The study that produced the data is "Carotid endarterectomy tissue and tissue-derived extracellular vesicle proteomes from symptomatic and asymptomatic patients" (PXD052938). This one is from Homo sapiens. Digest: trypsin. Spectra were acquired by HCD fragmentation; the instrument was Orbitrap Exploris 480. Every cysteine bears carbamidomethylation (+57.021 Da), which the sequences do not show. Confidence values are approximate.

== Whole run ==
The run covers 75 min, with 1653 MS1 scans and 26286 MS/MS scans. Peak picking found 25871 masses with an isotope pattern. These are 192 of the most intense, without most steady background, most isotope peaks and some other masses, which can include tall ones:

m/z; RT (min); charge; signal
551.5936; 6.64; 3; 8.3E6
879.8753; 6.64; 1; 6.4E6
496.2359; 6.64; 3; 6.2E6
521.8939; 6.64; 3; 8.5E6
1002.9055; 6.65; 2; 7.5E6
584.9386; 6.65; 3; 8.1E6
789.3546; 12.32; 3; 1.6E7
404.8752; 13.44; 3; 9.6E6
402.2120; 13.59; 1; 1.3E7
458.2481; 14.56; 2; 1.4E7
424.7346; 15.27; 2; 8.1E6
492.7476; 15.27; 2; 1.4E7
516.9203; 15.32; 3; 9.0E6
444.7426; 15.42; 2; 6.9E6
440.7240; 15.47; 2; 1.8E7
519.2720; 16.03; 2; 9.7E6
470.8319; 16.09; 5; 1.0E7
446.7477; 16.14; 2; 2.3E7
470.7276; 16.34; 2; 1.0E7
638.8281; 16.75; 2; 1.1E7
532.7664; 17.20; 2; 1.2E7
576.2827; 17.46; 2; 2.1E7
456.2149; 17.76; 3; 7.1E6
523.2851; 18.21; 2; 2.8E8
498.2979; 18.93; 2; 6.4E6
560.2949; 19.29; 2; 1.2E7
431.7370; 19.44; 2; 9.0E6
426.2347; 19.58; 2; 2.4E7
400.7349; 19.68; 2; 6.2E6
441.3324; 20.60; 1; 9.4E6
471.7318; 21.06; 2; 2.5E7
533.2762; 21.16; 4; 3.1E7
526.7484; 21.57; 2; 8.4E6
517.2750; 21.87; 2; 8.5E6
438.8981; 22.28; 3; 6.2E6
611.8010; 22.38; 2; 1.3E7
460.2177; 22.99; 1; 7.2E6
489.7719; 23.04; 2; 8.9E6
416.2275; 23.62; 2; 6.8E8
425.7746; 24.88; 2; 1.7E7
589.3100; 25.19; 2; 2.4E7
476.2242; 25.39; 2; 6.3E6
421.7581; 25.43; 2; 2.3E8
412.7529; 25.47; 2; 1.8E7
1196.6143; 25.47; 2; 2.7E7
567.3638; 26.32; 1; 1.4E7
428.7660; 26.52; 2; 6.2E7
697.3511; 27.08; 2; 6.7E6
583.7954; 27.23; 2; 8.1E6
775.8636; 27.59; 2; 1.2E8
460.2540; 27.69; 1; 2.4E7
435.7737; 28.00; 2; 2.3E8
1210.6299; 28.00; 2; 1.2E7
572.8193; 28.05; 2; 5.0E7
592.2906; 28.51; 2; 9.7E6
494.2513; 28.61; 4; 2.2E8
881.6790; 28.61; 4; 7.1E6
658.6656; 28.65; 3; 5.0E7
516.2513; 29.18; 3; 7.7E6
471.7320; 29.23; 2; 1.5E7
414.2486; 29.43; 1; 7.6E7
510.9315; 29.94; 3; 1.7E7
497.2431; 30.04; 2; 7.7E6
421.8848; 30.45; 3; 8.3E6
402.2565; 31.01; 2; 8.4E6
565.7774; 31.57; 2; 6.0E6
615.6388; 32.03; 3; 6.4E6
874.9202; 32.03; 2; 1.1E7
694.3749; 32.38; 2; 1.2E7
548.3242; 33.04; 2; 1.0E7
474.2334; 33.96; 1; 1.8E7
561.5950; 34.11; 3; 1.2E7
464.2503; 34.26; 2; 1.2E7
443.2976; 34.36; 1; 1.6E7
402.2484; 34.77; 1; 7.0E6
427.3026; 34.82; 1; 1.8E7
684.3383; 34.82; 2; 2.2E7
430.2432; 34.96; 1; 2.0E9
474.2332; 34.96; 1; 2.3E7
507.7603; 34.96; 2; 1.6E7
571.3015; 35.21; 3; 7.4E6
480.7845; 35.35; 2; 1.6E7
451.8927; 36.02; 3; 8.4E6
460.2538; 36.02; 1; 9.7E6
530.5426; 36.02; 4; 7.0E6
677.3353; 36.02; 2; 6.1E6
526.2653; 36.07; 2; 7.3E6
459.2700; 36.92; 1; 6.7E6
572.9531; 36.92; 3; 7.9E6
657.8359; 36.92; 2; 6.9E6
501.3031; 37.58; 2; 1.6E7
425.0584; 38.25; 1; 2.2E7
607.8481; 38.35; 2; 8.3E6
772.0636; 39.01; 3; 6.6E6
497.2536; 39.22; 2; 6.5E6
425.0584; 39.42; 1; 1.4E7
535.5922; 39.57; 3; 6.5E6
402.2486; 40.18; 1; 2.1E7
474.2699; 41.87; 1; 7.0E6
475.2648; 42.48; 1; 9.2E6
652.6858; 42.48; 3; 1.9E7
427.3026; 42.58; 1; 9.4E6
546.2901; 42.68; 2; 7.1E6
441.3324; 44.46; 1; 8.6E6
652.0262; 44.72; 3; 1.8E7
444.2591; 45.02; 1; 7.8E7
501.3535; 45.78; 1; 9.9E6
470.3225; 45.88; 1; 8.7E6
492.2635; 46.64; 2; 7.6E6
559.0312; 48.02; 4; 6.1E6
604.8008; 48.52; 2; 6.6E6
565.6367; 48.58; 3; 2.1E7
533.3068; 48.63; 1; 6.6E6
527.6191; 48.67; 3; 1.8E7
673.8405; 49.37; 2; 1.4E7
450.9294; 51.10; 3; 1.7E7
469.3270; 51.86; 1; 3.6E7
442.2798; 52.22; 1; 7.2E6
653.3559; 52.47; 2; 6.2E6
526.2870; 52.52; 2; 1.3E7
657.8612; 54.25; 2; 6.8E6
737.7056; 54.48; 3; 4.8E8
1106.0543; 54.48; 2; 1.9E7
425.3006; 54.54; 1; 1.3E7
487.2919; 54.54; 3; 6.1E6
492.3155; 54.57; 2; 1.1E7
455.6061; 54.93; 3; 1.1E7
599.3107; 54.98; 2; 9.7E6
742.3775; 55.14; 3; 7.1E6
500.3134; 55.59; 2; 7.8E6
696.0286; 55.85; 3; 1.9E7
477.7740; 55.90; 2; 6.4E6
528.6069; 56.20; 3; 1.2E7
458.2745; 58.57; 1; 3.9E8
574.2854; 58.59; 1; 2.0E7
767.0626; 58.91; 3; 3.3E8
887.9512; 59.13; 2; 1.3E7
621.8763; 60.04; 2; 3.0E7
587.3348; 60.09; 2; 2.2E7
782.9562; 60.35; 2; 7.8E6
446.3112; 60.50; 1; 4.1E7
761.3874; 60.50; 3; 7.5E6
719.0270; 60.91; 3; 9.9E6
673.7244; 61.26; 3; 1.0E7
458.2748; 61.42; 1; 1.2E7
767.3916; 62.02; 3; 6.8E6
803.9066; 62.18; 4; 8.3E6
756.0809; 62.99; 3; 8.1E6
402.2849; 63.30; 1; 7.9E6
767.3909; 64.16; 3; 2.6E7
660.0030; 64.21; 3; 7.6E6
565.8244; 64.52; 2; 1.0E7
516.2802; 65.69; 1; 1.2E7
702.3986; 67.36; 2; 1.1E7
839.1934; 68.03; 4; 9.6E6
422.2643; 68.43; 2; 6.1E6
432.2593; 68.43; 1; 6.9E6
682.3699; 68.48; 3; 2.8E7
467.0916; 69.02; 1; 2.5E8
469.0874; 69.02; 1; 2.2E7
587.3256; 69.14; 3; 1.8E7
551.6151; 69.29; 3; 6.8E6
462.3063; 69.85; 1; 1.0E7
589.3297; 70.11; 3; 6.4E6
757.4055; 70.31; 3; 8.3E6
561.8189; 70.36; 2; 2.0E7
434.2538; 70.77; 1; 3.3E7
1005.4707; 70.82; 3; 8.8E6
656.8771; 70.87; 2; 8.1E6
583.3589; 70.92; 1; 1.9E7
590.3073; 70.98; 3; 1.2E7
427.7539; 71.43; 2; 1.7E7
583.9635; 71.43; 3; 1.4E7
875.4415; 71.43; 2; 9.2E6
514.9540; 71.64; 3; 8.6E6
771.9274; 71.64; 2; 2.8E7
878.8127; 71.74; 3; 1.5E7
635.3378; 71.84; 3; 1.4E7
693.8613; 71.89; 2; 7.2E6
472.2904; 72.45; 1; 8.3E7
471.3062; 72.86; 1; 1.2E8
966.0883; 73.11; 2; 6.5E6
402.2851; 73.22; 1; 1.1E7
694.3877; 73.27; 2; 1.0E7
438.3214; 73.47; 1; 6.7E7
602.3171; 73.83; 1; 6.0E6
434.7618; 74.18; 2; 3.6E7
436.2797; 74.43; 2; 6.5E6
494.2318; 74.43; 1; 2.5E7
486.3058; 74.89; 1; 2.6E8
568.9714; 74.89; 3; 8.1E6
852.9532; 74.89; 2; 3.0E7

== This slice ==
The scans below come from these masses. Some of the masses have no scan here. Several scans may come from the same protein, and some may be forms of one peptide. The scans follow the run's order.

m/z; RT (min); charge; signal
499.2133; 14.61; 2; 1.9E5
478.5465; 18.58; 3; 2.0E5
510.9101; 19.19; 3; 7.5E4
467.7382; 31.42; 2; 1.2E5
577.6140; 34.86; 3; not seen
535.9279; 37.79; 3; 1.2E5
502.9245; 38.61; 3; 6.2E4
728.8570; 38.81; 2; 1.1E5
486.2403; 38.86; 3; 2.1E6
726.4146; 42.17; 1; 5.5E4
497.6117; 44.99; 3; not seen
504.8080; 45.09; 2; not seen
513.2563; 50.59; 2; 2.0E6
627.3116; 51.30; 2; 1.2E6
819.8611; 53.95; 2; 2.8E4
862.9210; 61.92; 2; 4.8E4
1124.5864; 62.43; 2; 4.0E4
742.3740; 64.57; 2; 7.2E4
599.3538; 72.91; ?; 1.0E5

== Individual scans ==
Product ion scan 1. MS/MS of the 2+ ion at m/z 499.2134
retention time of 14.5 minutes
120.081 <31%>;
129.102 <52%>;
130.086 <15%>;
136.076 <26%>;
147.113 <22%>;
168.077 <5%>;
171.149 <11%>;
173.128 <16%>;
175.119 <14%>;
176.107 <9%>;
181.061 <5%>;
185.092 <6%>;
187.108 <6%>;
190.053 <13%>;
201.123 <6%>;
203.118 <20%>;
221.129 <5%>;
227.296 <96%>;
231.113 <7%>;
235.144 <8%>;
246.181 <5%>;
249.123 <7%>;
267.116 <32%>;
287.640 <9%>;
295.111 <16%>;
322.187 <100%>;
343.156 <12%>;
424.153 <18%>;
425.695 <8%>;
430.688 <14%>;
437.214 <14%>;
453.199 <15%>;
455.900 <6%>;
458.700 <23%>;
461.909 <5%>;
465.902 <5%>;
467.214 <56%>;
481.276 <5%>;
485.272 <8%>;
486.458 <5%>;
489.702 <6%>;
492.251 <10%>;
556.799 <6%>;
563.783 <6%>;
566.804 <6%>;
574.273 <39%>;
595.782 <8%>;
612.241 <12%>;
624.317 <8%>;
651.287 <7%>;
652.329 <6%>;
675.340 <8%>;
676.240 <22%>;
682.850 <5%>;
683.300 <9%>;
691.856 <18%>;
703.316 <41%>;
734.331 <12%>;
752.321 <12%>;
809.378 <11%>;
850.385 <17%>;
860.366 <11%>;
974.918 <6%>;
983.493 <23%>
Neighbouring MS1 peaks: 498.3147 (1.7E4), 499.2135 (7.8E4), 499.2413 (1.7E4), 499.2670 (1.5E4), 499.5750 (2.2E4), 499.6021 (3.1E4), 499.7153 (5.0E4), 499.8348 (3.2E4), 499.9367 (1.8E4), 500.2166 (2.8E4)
Sequences that fit: {"M(+15.99)FEHDFR": 0.99}
Fragment assignments:
ion	m/z
y_2	322.187
parent-CH4SO 2+	467.214
y_5	703.316
y_4	574.273
a_2	267.116
Imm-F	120.081
b_5	676.240
b_3	424.153
y_6	850.385
b_2	295.111
y_1	175.119
y_3	437.214
b_5-CH4SO	612.241
y_5-H2O 2+	343.156
y_4 2+	287.640
y_6 2+	425.695
b_2-CH4SO	231.113

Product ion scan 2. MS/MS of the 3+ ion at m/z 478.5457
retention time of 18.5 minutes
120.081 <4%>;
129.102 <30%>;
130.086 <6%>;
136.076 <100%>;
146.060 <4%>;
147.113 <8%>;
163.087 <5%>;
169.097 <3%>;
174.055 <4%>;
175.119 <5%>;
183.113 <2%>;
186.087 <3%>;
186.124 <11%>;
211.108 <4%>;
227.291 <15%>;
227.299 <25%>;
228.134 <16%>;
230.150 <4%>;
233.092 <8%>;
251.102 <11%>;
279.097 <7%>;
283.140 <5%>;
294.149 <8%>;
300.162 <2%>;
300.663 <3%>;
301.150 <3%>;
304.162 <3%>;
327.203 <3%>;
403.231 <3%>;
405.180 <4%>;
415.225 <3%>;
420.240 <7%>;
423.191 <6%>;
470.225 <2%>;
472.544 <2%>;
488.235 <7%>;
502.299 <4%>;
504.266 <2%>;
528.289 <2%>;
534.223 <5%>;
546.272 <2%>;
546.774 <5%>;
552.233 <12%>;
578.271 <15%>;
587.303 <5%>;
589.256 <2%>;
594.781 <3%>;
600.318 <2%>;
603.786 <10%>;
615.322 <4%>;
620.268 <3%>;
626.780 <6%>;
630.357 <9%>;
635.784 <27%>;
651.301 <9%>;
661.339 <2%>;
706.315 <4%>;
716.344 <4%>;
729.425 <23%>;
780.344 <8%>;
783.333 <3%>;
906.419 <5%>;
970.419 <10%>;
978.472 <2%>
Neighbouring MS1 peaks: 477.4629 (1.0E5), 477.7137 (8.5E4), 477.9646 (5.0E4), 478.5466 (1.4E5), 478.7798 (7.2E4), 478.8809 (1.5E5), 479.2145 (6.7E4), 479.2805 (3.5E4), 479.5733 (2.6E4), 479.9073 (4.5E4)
Sequences that fit: {"YDGKW(+3.99)EVEEM(+15.99)K": 0.90}
Fragment assignments:
ion	m/z
Imm-Y	136.076
y_1-H2O	129.102
y_10 2+	635.784
y_9 2+	578.271
y_4	552.233
int. GK	186.124
a_2	251.102
y_7	970.419
y_10-CH4SO 2+	603.786
y_5	651.301
y_6	780.344
y_1	147.113
y_2	294.149
b_2	279.097
y_4-CH4SO	488.235
y_1-NH3	130.086
y_3	423.191
y_10-H2O 2+	626.780
y_7-CH4SO	906.419
y_4-H2O	534.223
y_5-CH4SO	587.303
y_6-CH4SO	716.344
y_2-CH4SO	230.150
y_3-H2O	405.180
int. DGK	301.150
b_6	783.333
parent-H2O 3+	472.544
y_9-CH4SO 2+	546.272

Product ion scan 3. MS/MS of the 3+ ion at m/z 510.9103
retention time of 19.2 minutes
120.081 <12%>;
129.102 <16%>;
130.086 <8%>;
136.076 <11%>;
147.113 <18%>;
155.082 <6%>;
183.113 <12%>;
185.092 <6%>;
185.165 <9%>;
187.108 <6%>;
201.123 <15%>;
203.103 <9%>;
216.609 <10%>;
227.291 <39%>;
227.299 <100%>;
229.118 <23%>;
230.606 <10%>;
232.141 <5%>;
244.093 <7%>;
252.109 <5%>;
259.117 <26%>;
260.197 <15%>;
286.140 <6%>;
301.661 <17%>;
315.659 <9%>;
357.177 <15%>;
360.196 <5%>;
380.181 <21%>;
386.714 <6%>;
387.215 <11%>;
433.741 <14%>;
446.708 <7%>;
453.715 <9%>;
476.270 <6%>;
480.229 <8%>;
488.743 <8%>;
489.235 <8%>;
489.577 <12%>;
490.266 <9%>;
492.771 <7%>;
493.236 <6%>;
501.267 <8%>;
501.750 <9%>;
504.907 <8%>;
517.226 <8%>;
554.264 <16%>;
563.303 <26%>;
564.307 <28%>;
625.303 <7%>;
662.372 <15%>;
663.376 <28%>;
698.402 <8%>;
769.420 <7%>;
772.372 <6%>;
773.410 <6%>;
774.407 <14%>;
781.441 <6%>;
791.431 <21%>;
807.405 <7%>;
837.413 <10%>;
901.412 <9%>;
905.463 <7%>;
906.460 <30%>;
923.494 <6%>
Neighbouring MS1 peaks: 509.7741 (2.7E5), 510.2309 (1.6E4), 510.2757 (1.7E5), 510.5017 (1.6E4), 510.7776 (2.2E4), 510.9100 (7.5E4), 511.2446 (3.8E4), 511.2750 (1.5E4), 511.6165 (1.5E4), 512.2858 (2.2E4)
Sequences that fit: {"HAGGHGIEFAPM(+15.99)YK": 0.99}
Fragment assignments:
ion	m/z
b_6 2+	259.117
b_8 2+	380.181
y_1	147.113
y_1-H2O	129.102
y_4	554.264
parent-CH4SO 3+	489.577
Imm-F	120.081
Imm-Y	136.076
y_7-CH4SO	837.413
b_5 2+	230.606
b_7 2+	315.659
y_4-CH4SO	490.266
b_9 2+	453.715
y_7	901.412
y_1-NH3	130.086
b_6	517.226
parent-H2O 3+	504.907
b_10-H2O 2+	480.229
b_10 2+	489.235
y_5	625.303
y_6	772.372
int. GGH	252.109
Further peaks fit a co-eluting peptide: LDQVSSEIK [z=2] - b_2 229.118, y_2 260.197, b_3 357.177, y_4 476.270, y_5 563.303, y_6 662.372, y_8 905.463

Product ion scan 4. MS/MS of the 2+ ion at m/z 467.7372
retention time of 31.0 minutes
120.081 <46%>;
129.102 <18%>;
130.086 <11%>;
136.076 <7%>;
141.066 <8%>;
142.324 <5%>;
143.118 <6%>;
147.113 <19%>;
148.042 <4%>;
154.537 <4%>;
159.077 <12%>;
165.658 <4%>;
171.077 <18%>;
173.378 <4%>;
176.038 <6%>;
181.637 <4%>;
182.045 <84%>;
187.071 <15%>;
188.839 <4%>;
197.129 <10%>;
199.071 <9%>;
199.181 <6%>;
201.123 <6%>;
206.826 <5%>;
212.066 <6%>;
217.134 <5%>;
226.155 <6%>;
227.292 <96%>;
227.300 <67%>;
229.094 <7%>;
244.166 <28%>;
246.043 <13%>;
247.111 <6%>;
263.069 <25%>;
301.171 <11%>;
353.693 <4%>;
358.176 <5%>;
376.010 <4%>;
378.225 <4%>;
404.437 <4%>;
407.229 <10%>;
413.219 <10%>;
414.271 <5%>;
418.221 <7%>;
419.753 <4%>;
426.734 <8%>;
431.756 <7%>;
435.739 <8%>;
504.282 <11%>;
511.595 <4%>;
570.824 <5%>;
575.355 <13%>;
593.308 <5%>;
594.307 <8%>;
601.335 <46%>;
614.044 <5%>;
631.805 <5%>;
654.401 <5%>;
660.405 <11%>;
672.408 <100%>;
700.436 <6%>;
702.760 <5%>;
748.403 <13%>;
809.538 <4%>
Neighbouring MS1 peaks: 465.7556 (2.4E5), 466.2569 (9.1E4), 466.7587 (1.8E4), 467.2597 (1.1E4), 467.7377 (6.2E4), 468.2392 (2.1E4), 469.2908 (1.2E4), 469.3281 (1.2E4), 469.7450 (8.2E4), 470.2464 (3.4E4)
Sequences that fit: {"GEFPPYPK": 0.99}
Fragment assignments:
ion	m/z
y_5	601.335
Imm-F	120.081
y_2	244.166
y_1	147.113
y_1-H2O	129.102
b_2	187.071
y_6	748.403
a_2	159.077
y_5 2+	301.171
y_1-NH3	130.086
y_4	504.282
y_3	407.229
Imm-Y	136.076
y_2-H2O	226.155
int. PPY	358.176

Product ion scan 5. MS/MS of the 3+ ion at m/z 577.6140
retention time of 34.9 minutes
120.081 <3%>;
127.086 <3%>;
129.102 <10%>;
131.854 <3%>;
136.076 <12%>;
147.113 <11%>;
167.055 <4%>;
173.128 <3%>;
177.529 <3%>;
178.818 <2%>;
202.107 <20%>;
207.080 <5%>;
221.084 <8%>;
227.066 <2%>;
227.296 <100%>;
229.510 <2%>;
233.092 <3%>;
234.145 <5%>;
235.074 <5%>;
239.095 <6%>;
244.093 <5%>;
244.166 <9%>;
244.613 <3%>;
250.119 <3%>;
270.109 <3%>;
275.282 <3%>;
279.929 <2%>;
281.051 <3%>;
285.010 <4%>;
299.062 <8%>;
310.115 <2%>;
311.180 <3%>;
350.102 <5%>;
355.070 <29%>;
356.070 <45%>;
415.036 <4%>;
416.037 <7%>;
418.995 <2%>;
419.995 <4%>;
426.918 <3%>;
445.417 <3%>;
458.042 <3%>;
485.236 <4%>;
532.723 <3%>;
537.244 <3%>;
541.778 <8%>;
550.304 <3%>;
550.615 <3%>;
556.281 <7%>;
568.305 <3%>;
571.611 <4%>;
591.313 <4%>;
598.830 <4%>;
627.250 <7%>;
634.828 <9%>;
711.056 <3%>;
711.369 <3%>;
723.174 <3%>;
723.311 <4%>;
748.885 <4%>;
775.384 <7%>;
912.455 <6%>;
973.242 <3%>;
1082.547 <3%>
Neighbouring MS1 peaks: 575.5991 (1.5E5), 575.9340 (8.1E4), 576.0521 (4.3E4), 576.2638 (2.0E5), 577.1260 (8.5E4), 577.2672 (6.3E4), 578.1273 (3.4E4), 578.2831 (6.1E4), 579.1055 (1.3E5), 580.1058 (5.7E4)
Sequences that fit: {"M(+15.99)SDLSVIGHPIDSESK": 0.99}
Fragment assignments:
ion	m/z
y_1	147.113
y_1-H2O	129.102
y_12 2+	634.828
y_10 2+	541.778
parent-CH4SO 3+	556.281
y_7	775.384
b_3	350.102
y_2	234.145
a_2	207.080
b_2	235.074
y_14 2+	748.885
parent-H2O 3+	571.611
y_9 2+	485.236
y_11 2+	591.313
y_10	1082.547

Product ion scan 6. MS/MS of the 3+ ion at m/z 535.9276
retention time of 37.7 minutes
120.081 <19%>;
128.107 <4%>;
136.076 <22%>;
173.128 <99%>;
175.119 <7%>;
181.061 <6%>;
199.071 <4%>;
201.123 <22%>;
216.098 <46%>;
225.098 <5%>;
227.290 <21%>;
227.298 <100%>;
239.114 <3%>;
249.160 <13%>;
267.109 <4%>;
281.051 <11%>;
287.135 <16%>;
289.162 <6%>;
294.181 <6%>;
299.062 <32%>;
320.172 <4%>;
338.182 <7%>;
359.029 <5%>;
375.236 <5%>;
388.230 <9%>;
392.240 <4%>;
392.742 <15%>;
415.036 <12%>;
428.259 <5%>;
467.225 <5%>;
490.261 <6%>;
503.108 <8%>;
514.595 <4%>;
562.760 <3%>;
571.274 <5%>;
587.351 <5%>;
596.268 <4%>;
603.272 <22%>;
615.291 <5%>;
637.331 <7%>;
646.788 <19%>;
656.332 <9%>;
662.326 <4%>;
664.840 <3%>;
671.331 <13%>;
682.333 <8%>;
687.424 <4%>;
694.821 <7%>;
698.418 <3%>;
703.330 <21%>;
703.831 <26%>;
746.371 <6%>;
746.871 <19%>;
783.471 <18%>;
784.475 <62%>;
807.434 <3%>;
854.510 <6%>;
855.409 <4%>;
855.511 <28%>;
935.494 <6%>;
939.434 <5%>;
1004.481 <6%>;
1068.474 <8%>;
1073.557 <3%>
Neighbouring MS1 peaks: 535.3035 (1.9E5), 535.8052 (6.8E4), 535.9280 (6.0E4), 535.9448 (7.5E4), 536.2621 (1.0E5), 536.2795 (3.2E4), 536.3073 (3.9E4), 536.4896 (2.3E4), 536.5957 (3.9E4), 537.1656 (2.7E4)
Sequences that fit: {"SILSHEEQM(+15.99)FVNR": 0.99}
Fragment assignments:
ion	m/z
a_2	173.128
y_11 2+ 13C	703.831
b_2	201.123
y_9 2+	603.272
y_11 2+	703.330
Imm-F	120.081
y_10 2+	646.788
y_11-CH4SO 2+	671.331
y_3	388.230
y_5	682.333
y_8	1068.474
y_1	175.119
int. LSH	338.182
y_11-NH3 2+	694.821
y_8-CH4SO	1004.481
y_2	289.162
y_7	939.434
y_9-CH4SO 2+	571.274
int. LSHE	467.225
int. LSH-H2O	320.172
parent-CH4SO 3+	514.595

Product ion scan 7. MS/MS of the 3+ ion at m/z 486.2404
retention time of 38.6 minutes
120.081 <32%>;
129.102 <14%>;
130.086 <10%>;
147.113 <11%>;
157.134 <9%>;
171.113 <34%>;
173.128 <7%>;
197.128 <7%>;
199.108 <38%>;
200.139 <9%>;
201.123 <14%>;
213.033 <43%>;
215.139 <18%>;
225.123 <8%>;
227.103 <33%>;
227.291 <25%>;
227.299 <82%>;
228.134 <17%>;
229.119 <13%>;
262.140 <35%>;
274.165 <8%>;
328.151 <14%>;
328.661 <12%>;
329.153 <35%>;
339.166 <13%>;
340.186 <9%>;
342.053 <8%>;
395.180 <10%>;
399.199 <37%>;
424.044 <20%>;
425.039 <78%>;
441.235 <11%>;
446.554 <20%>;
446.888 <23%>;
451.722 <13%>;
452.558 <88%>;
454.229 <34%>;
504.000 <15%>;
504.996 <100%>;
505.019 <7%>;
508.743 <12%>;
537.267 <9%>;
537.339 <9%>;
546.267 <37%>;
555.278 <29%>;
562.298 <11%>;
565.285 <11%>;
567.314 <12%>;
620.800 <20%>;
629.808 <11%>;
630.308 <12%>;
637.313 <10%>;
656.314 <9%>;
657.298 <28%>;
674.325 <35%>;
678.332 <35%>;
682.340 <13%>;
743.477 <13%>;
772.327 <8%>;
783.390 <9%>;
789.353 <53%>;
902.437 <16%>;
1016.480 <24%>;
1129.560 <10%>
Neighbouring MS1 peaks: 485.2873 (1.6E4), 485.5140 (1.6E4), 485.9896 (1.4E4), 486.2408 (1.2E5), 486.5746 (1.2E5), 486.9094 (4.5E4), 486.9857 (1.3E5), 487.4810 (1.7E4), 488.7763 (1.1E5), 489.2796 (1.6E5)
Sequences that fit: {"TPELNLDQFHDK": 0.99}
Fragment assignments:
ion	m/z
y_11 3+	452.558
y_6	789.353
b_2	199.108
y_3	399.199
y_4	546.267
y_5	674.325
y_2	262.140
y_11 2+	678.332
y_5-NH3 2+	329.153
a_2	171.113
int. PELN	454.229
int. PE	227.103
Imm-F	120.081
b_5	555.278
y_5-NH3	657.298
y_8	1016.480
y_10-H2O 2+	620.800
int. LN	228.134
y_7	902.437
int. LD-CO	201.123
y_1-H2O	129.102
b_3	328.151
y_7 2+	451.722
int. PELNLD	682.340
int. LD	229.119
y_5-H2O 2+	328.661
y_10 2+ 13C	630.308
int. PELNL	567.314
y_8 2+	508.743
b_4	441.235
y_10 2+	629.808
y_1	147.113
y_9 2+	565.285
y_9	1129.560
y_6 2+	395.180
y_1-NH3	130.086
int. LN-CO	200.139
b_5-H2O	537.267
int. PEL	340.186
b_7	783.390
y_5-H2O	656.314
y_6-NH3	772.327

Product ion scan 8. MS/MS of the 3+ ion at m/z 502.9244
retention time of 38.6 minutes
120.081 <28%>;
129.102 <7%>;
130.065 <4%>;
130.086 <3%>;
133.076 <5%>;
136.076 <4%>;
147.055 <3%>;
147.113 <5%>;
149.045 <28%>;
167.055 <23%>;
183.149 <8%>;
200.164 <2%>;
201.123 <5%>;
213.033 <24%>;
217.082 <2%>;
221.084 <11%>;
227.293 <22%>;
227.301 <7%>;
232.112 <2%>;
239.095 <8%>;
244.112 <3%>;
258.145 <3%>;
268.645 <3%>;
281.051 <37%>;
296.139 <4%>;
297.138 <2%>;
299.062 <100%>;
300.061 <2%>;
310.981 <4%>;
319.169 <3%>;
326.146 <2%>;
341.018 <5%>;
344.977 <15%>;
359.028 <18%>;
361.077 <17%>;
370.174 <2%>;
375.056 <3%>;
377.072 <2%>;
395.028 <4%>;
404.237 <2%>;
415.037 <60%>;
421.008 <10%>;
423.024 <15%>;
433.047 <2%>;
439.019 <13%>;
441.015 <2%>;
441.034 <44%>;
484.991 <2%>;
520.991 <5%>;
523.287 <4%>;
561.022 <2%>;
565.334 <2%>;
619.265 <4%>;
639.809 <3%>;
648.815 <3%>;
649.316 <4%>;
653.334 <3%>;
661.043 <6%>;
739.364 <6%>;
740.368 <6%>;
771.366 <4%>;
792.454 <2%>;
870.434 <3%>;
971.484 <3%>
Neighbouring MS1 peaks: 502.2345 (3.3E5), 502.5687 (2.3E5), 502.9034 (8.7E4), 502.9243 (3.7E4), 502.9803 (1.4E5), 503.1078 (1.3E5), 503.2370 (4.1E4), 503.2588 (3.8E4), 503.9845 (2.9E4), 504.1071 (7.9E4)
Sequences that fit: {"PISTHTVDFTFNK": 0.55}
Fragment assignments:
ion	m/z
Imm-F	120.081
a_2	183.149
y_1-H2O	129.102
y_1	147.113
y_6	771.366
y_11 2+ 13C	649.316
y_8	971.484
y_1-NH3	130.086
y_11 2+	648.815
b_5 2+	268.645
y_11-H2O 2+	639.809
b_6 2+	319.169
y_7	870.434

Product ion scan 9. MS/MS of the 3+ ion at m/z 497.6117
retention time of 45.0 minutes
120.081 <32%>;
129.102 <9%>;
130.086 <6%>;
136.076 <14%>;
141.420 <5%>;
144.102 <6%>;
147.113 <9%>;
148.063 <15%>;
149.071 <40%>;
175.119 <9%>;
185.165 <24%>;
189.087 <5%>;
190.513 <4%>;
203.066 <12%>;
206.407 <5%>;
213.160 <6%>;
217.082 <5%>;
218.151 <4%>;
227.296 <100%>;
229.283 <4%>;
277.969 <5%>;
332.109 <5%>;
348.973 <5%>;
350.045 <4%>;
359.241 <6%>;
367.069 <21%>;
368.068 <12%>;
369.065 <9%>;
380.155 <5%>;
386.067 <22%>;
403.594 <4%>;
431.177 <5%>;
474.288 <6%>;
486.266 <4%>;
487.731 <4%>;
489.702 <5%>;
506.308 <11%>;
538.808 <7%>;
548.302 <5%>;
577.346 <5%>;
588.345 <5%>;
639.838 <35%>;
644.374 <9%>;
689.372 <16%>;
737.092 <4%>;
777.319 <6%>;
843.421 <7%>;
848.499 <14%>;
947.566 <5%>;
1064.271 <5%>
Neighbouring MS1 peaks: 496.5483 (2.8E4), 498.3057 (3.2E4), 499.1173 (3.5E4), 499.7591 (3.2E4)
Sequences that fit: {"LVSDEVFIRDVAK": 0.99}
Fragment assignments:
ion	m/z
y_11 2+	639.838
Imm-F	120.081
a_2	185.165
y_12 2+	689.372
y_7	848.499
y_1-H2O	129.102
y_1	147.113
y_9 2+	538.808
y_1-NH3	130.086
y_8 2+	474.288
b_2	213.160
int. VSDE	431.177
y_8	947.566
int. SDE	332.109
y_5	588.345
y_2	218.151

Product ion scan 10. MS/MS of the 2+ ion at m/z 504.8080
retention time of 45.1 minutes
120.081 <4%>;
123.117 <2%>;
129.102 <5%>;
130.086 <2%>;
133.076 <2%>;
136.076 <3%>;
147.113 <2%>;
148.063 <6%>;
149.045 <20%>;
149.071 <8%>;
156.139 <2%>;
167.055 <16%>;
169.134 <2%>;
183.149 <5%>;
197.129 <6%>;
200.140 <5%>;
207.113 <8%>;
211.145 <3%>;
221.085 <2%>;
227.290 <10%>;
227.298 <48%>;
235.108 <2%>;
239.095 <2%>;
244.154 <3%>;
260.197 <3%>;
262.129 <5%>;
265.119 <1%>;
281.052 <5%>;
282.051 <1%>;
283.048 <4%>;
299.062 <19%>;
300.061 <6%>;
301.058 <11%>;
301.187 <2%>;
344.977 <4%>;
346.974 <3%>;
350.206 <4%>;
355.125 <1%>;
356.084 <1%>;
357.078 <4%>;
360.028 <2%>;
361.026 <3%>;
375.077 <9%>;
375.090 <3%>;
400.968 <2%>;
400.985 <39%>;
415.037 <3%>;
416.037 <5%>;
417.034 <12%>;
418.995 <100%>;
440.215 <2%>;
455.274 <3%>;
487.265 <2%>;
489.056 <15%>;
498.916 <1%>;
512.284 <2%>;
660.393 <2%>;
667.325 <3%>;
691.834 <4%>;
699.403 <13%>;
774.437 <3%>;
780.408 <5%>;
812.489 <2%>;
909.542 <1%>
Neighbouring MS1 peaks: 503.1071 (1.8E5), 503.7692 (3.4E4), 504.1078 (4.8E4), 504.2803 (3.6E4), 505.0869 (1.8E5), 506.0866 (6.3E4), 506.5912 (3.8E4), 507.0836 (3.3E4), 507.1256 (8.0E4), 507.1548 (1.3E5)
Sequences that fit: {"VPLPINDLK": 0.90}
Fragment assignments:
ion	m/z
y_6	699.403
b_2	197.129
y_1-H2O	129.102
y_6 2+	350.206
y_8 2+	455.274
y_2	260.197
y_7	812.489
y_1-NH3	130.086
y_1	147.113
a_2	169.134
y_8	909.542

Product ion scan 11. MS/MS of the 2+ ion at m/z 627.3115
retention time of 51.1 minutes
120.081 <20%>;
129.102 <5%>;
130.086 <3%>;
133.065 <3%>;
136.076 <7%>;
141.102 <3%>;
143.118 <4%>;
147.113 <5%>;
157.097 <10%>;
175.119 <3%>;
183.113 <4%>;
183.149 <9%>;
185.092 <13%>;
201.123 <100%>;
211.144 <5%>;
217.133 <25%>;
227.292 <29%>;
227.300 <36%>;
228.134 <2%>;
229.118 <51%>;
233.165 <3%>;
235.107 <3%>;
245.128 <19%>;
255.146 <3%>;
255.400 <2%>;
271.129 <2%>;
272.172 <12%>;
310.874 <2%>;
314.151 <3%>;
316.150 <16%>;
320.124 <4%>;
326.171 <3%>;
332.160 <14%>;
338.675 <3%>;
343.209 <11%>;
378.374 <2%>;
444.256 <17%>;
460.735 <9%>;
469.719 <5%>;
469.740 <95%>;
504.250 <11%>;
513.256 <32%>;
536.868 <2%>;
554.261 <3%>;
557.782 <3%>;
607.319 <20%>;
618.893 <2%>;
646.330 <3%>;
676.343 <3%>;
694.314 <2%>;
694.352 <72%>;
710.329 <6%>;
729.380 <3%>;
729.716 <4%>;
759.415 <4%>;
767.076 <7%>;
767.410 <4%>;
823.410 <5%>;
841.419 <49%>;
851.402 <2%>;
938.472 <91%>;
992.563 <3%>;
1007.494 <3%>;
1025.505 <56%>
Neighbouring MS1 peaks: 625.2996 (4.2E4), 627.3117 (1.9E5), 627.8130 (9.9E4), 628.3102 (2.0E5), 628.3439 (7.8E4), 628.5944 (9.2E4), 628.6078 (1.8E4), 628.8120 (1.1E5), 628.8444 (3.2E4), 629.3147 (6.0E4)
Sequences that fit: {"DISPFSYTAPR": 0.99}
Fragment assignments:
ion	m/z
a_2	201.123
y_8 2+	469.740
y_8	938.472
y_6	694.352
y_9	1025.505
b_2	229.118
y_7	841.419
y_9 2+	513.256
int. PF-CO	217.133
y_5	607.319
Imm-F	120.081
int. PF	245.128
y_4	444.256
b_3	316.150
int. SPF	332.160
int. SP	185.092
y_2	272.172
y_3	343.209
y_9-H2O 2+	504.250
int. SP-CO	157.097
y_8-H2O 2+	460.735
Imm-Y	136.076
y_7-H2O	823.410
y_2-NH3	255.146
y_9-H2O	1007.494
y_1	175.119
y_6-H2O	676.343
y_6-H2O 2+	338.675
int. FS	235.107
int. SPF-H2O	314.151

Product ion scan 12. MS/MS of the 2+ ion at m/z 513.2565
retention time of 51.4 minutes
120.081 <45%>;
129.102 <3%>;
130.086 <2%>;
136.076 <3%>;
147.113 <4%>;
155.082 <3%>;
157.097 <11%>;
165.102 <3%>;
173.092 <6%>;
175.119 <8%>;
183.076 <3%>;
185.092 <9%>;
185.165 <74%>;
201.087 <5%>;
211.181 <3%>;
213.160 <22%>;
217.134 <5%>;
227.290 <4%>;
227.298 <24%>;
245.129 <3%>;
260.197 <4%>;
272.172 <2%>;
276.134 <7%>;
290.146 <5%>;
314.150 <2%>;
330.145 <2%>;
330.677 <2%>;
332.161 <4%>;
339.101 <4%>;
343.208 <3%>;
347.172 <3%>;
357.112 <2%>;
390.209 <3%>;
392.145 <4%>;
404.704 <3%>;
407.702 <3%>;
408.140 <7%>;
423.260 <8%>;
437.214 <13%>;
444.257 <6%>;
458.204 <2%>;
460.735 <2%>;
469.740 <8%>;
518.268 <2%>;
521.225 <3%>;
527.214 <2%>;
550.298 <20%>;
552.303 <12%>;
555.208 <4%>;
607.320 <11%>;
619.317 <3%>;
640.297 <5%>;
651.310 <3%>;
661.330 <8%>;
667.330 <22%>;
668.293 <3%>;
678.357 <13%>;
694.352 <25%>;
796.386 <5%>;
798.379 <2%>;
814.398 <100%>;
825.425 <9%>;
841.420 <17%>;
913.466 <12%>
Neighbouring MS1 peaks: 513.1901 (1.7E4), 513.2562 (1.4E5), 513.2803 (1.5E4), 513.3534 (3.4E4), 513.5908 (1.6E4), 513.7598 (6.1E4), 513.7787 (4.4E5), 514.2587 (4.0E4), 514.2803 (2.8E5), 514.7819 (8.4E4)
Against scan 11, the neutral mass is about 228.11 Da lighter. Shared peaks include scan 11's y_1, y_2, y_3, y_4, y_5, y_6, y_7 and y_8 2+.
Sequences that fit: {"SPFSYTAPR": 0.99}
Fragment assignments:
ion	m/z
Imm-F	120.081
y_6	694.352
y_7	841.420
a_2	157.097
y_5	607.320
b_2	185.092
y_8 2+	469.740
y_1	175.119
y_4	444.257
b_3	332.161
Imm-Y	136.076
y_3	343.208
y_8-H2O 2+	460.735
b_3-H2O	314.150
y_2	272.172
Further peaks fit a co-eluting peptide: EAFQLFDR [z=2] - b_2 201.087, y_2 290.146, y_3 437.214, y_4 550.298, y_5 678.357, y_6 825.425

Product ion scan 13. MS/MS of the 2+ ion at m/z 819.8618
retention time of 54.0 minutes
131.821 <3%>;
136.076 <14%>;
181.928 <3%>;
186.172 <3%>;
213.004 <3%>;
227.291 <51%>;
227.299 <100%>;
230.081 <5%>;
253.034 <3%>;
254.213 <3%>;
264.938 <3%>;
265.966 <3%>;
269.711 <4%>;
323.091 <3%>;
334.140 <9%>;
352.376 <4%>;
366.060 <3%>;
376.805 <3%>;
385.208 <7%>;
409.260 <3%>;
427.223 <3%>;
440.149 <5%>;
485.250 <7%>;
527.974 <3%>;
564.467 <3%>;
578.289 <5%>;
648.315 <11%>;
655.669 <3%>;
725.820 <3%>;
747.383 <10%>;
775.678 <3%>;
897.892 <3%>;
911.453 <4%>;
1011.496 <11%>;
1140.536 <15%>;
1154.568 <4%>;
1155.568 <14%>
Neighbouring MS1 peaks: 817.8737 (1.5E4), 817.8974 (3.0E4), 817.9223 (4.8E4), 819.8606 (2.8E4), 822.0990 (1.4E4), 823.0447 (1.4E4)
Sequences that fit: {"STYM(+15.99)ETYVYFYR": 0.99}
Fragment assignments:
ion	m/z
y_8	1140.536
Imm-Y	136.076
y_4	648.315
y_7	1011.496
y_5	747.383
b_3-H2O	334.140
y_3	485.250
int. YM(+15.99)E	440.149
y_10 2+	725.820

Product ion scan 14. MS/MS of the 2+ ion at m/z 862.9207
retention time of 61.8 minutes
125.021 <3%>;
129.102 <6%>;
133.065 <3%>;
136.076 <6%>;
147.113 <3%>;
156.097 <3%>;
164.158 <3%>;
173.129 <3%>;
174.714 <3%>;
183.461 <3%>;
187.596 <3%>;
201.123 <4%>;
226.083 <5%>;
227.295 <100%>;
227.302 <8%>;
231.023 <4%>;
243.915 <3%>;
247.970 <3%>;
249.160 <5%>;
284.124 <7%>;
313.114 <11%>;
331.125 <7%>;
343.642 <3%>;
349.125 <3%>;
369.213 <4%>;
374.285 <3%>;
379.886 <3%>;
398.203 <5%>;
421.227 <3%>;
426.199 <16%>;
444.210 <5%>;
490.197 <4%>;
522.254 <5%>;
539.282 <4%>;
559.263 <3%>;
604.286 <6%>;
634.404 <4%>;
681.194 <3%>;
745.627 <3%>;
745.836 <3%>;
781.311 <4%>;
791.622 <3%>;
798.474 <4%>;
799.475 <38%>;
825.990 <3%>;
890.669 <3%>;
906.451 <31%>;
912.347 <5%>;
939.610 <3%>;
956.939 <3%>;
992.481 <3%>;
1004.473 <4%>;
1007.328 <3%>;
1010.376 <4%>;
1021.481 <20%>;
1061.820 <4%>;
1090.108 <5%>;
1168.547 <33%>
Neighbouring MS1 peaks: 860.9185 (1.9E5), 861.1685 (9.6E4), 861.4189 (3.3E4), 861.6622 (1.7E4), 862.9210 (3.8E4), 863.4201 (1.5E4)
Sequences that fit: {"ENSLLFDPLSSSSSNK": 0.90}
Fragment assignments:
ion	m/z
y_11	1168.547
y_9	906.451
y_10	1021.481
b_4-H2O	426.199
b_3-H2O	313.114
b_3	331.125
y_1-H2O	129.102
b_4	444.210
y_5	522.254
b_2-H2O	226.083
b_5-H2O	539.282
y_1	147.113

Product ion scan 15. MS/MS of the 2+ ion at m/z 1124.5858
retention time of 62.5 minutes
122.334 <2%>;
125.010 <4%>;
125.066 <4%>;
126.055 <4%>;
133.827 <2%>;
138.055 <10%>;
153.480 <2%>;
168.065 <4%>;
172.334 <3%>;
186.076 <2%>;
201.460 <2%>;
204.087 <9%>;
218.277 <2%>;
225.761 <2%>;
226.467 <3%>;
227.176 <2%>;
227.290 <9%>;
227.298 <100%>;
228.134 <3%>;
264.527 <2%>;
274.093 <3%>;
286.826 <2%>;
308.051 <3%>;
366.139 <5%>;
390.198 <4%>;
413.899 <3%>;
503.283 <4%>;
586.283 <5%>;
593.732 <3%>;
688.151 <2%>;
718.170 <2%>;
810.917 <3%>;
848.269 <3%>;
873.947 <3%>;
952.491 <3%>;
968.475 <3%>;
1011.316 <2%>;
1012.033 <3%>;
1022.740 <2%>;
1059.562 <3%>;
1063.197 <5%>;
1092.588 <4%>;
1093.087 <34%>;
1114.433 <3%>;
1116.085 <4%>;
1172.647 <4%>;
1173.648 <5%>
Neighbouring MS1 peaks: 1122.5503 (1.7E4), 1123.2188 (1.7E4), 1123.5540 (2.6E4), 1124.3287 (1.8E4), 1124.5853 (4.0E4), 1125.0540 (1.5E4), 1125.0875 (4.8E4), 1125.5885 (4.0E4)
Sequences that fit: {"INTQEYLDVLGRPM(+15.99)VLAGDK": 0.90}
Fragment assignments:
ion	m/z
y_11 13C	1173.648
b_5	586.283
parent-CH4SO 2+	1092.588
y_11	1172.647
y_4	390.198
y_5	503.283
y_10	1059.562
b_2	228.134

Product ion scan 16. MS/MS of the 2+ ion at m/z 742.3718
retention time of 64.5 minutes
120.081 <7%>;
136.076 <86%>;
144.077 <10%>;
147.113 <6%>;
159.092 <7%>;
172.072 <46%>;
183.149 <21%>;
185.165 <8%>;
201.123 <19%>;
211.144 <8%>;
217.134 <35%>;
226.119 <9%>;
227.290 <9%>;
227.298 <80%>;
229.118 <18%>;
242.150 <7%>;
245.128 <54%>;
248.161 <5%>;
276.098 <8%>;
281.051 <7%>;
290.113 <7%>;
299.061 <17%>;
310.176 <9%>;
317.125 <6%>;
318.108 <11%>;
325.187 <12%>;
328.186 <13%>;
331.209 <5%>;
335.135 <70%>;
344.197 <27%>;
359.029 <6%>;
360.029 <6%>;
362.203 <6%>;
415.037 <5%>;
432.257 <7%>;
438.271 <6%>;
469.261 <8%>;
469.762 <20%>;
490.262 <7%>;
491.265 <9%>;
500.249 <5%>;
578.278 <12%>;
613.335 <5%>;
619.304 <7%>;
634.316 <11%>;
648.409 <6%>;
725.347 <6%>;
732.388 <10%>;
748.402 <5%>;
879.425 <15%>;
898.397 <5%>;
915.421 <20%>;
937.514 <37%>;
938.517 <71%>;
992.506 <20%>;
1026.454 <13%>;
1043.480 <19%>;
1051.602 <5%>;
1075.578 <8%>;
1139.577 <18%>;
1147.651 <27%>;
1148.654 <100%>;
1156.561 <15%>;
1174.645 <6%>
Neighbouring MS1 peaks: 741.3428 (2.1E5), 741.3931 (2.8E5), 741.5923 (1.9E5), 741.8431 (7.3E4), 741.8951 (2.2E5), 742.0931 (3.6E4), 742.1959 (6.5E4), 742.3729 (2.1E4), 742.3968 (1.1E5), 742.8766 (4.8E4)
Sequences that fit: {"EVVLQW(+3.99)FTENSK": 0.75}
Fragment assignments:
ion	m/z
y_7	915.421
a_2	201.123
y_8	1043.480
b_2	229.118
y_9	1156.561
b_3	328.186
y_8-NH3	1026.454
y_5	578.278
b_3-H2O	310.176
Imm-F	120.081
Imm-W	159.092
y_1	147.113
y_6	725.347
y_7-NH3	898.397

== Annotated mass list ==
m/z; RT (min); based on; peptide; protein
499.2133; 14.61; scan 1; M(+15.99)FEHDFR; VCAN
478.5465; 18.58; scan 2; YDGKW(+3.99)EVEEM(+15.99)K; CANX
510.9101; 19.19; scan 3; HAGGHGIEFAPM(+15.99)YK; DDR2
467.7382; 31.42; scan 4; GEFPPYPK; SGCE
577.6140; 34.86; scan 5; M(+15.99)SDLSVIGHPIDSESK; VCAN
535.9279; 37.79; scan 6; SILSHEEQM(+15.99)FVNR; VCAN
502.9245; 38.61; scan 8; PISTHTVDFTFNK (uncertain); ITGB5, if the peptide is right
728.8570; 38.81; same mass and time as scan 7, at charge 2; TPELNLDQFHDK; CANX
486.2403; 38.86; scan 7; TPELNLDQFHDK; CANX
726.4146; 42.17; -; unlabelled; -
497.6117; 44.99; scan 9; LVSDEVFIRDVAK; PYGB
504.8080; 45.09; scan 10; VPLPINDLK; SGCE
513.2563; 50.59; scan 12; SPFSYTAPR; ITGB5
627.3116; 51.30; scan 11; DISPFSYTAPR; ITGB5
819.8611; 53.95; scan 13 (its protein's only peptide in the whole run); STYM(+15.99)ETYVYFYR; DNASE1L1 (rests on one peptide)
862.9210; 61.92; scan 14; ENSLLFDPLSSSSSNK; ANPEP
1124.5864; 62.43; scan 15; INTQEYLDVLGRPM(+15.99)VLAGDK; CACNA2D1
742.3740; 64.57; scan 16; EVVLQW(+3.99)FTENSK (uncertain); ANPEP, if the peptide is right
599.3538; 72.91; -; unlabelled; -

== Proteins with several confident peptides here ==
- Scans 1, 5 and 6: 3 peptides of Versican core protein (VCAN, P13611). These scans cover residues 1337-1352, 3206-3218 and 3232-3238 of its 3396 residues.
- Scans 2 and 7: 2 peptides of Calnexin (CANX, P27824). These scans cover residues 100-110 and 171-182 of its 592 residues.
- Scans 4 and 10: 2 peptides of Epsilon-sarcoglycan (SGCE, O43556). These scans cover residues 69-76 and 211-219 of its 437 residues.
- Scans 11 and 12: 2 peptides of Integrin beta-5 (ITGB5, P18084). These scans cover residues 186-196 of its 799 residues. Scan 8 may belong here too.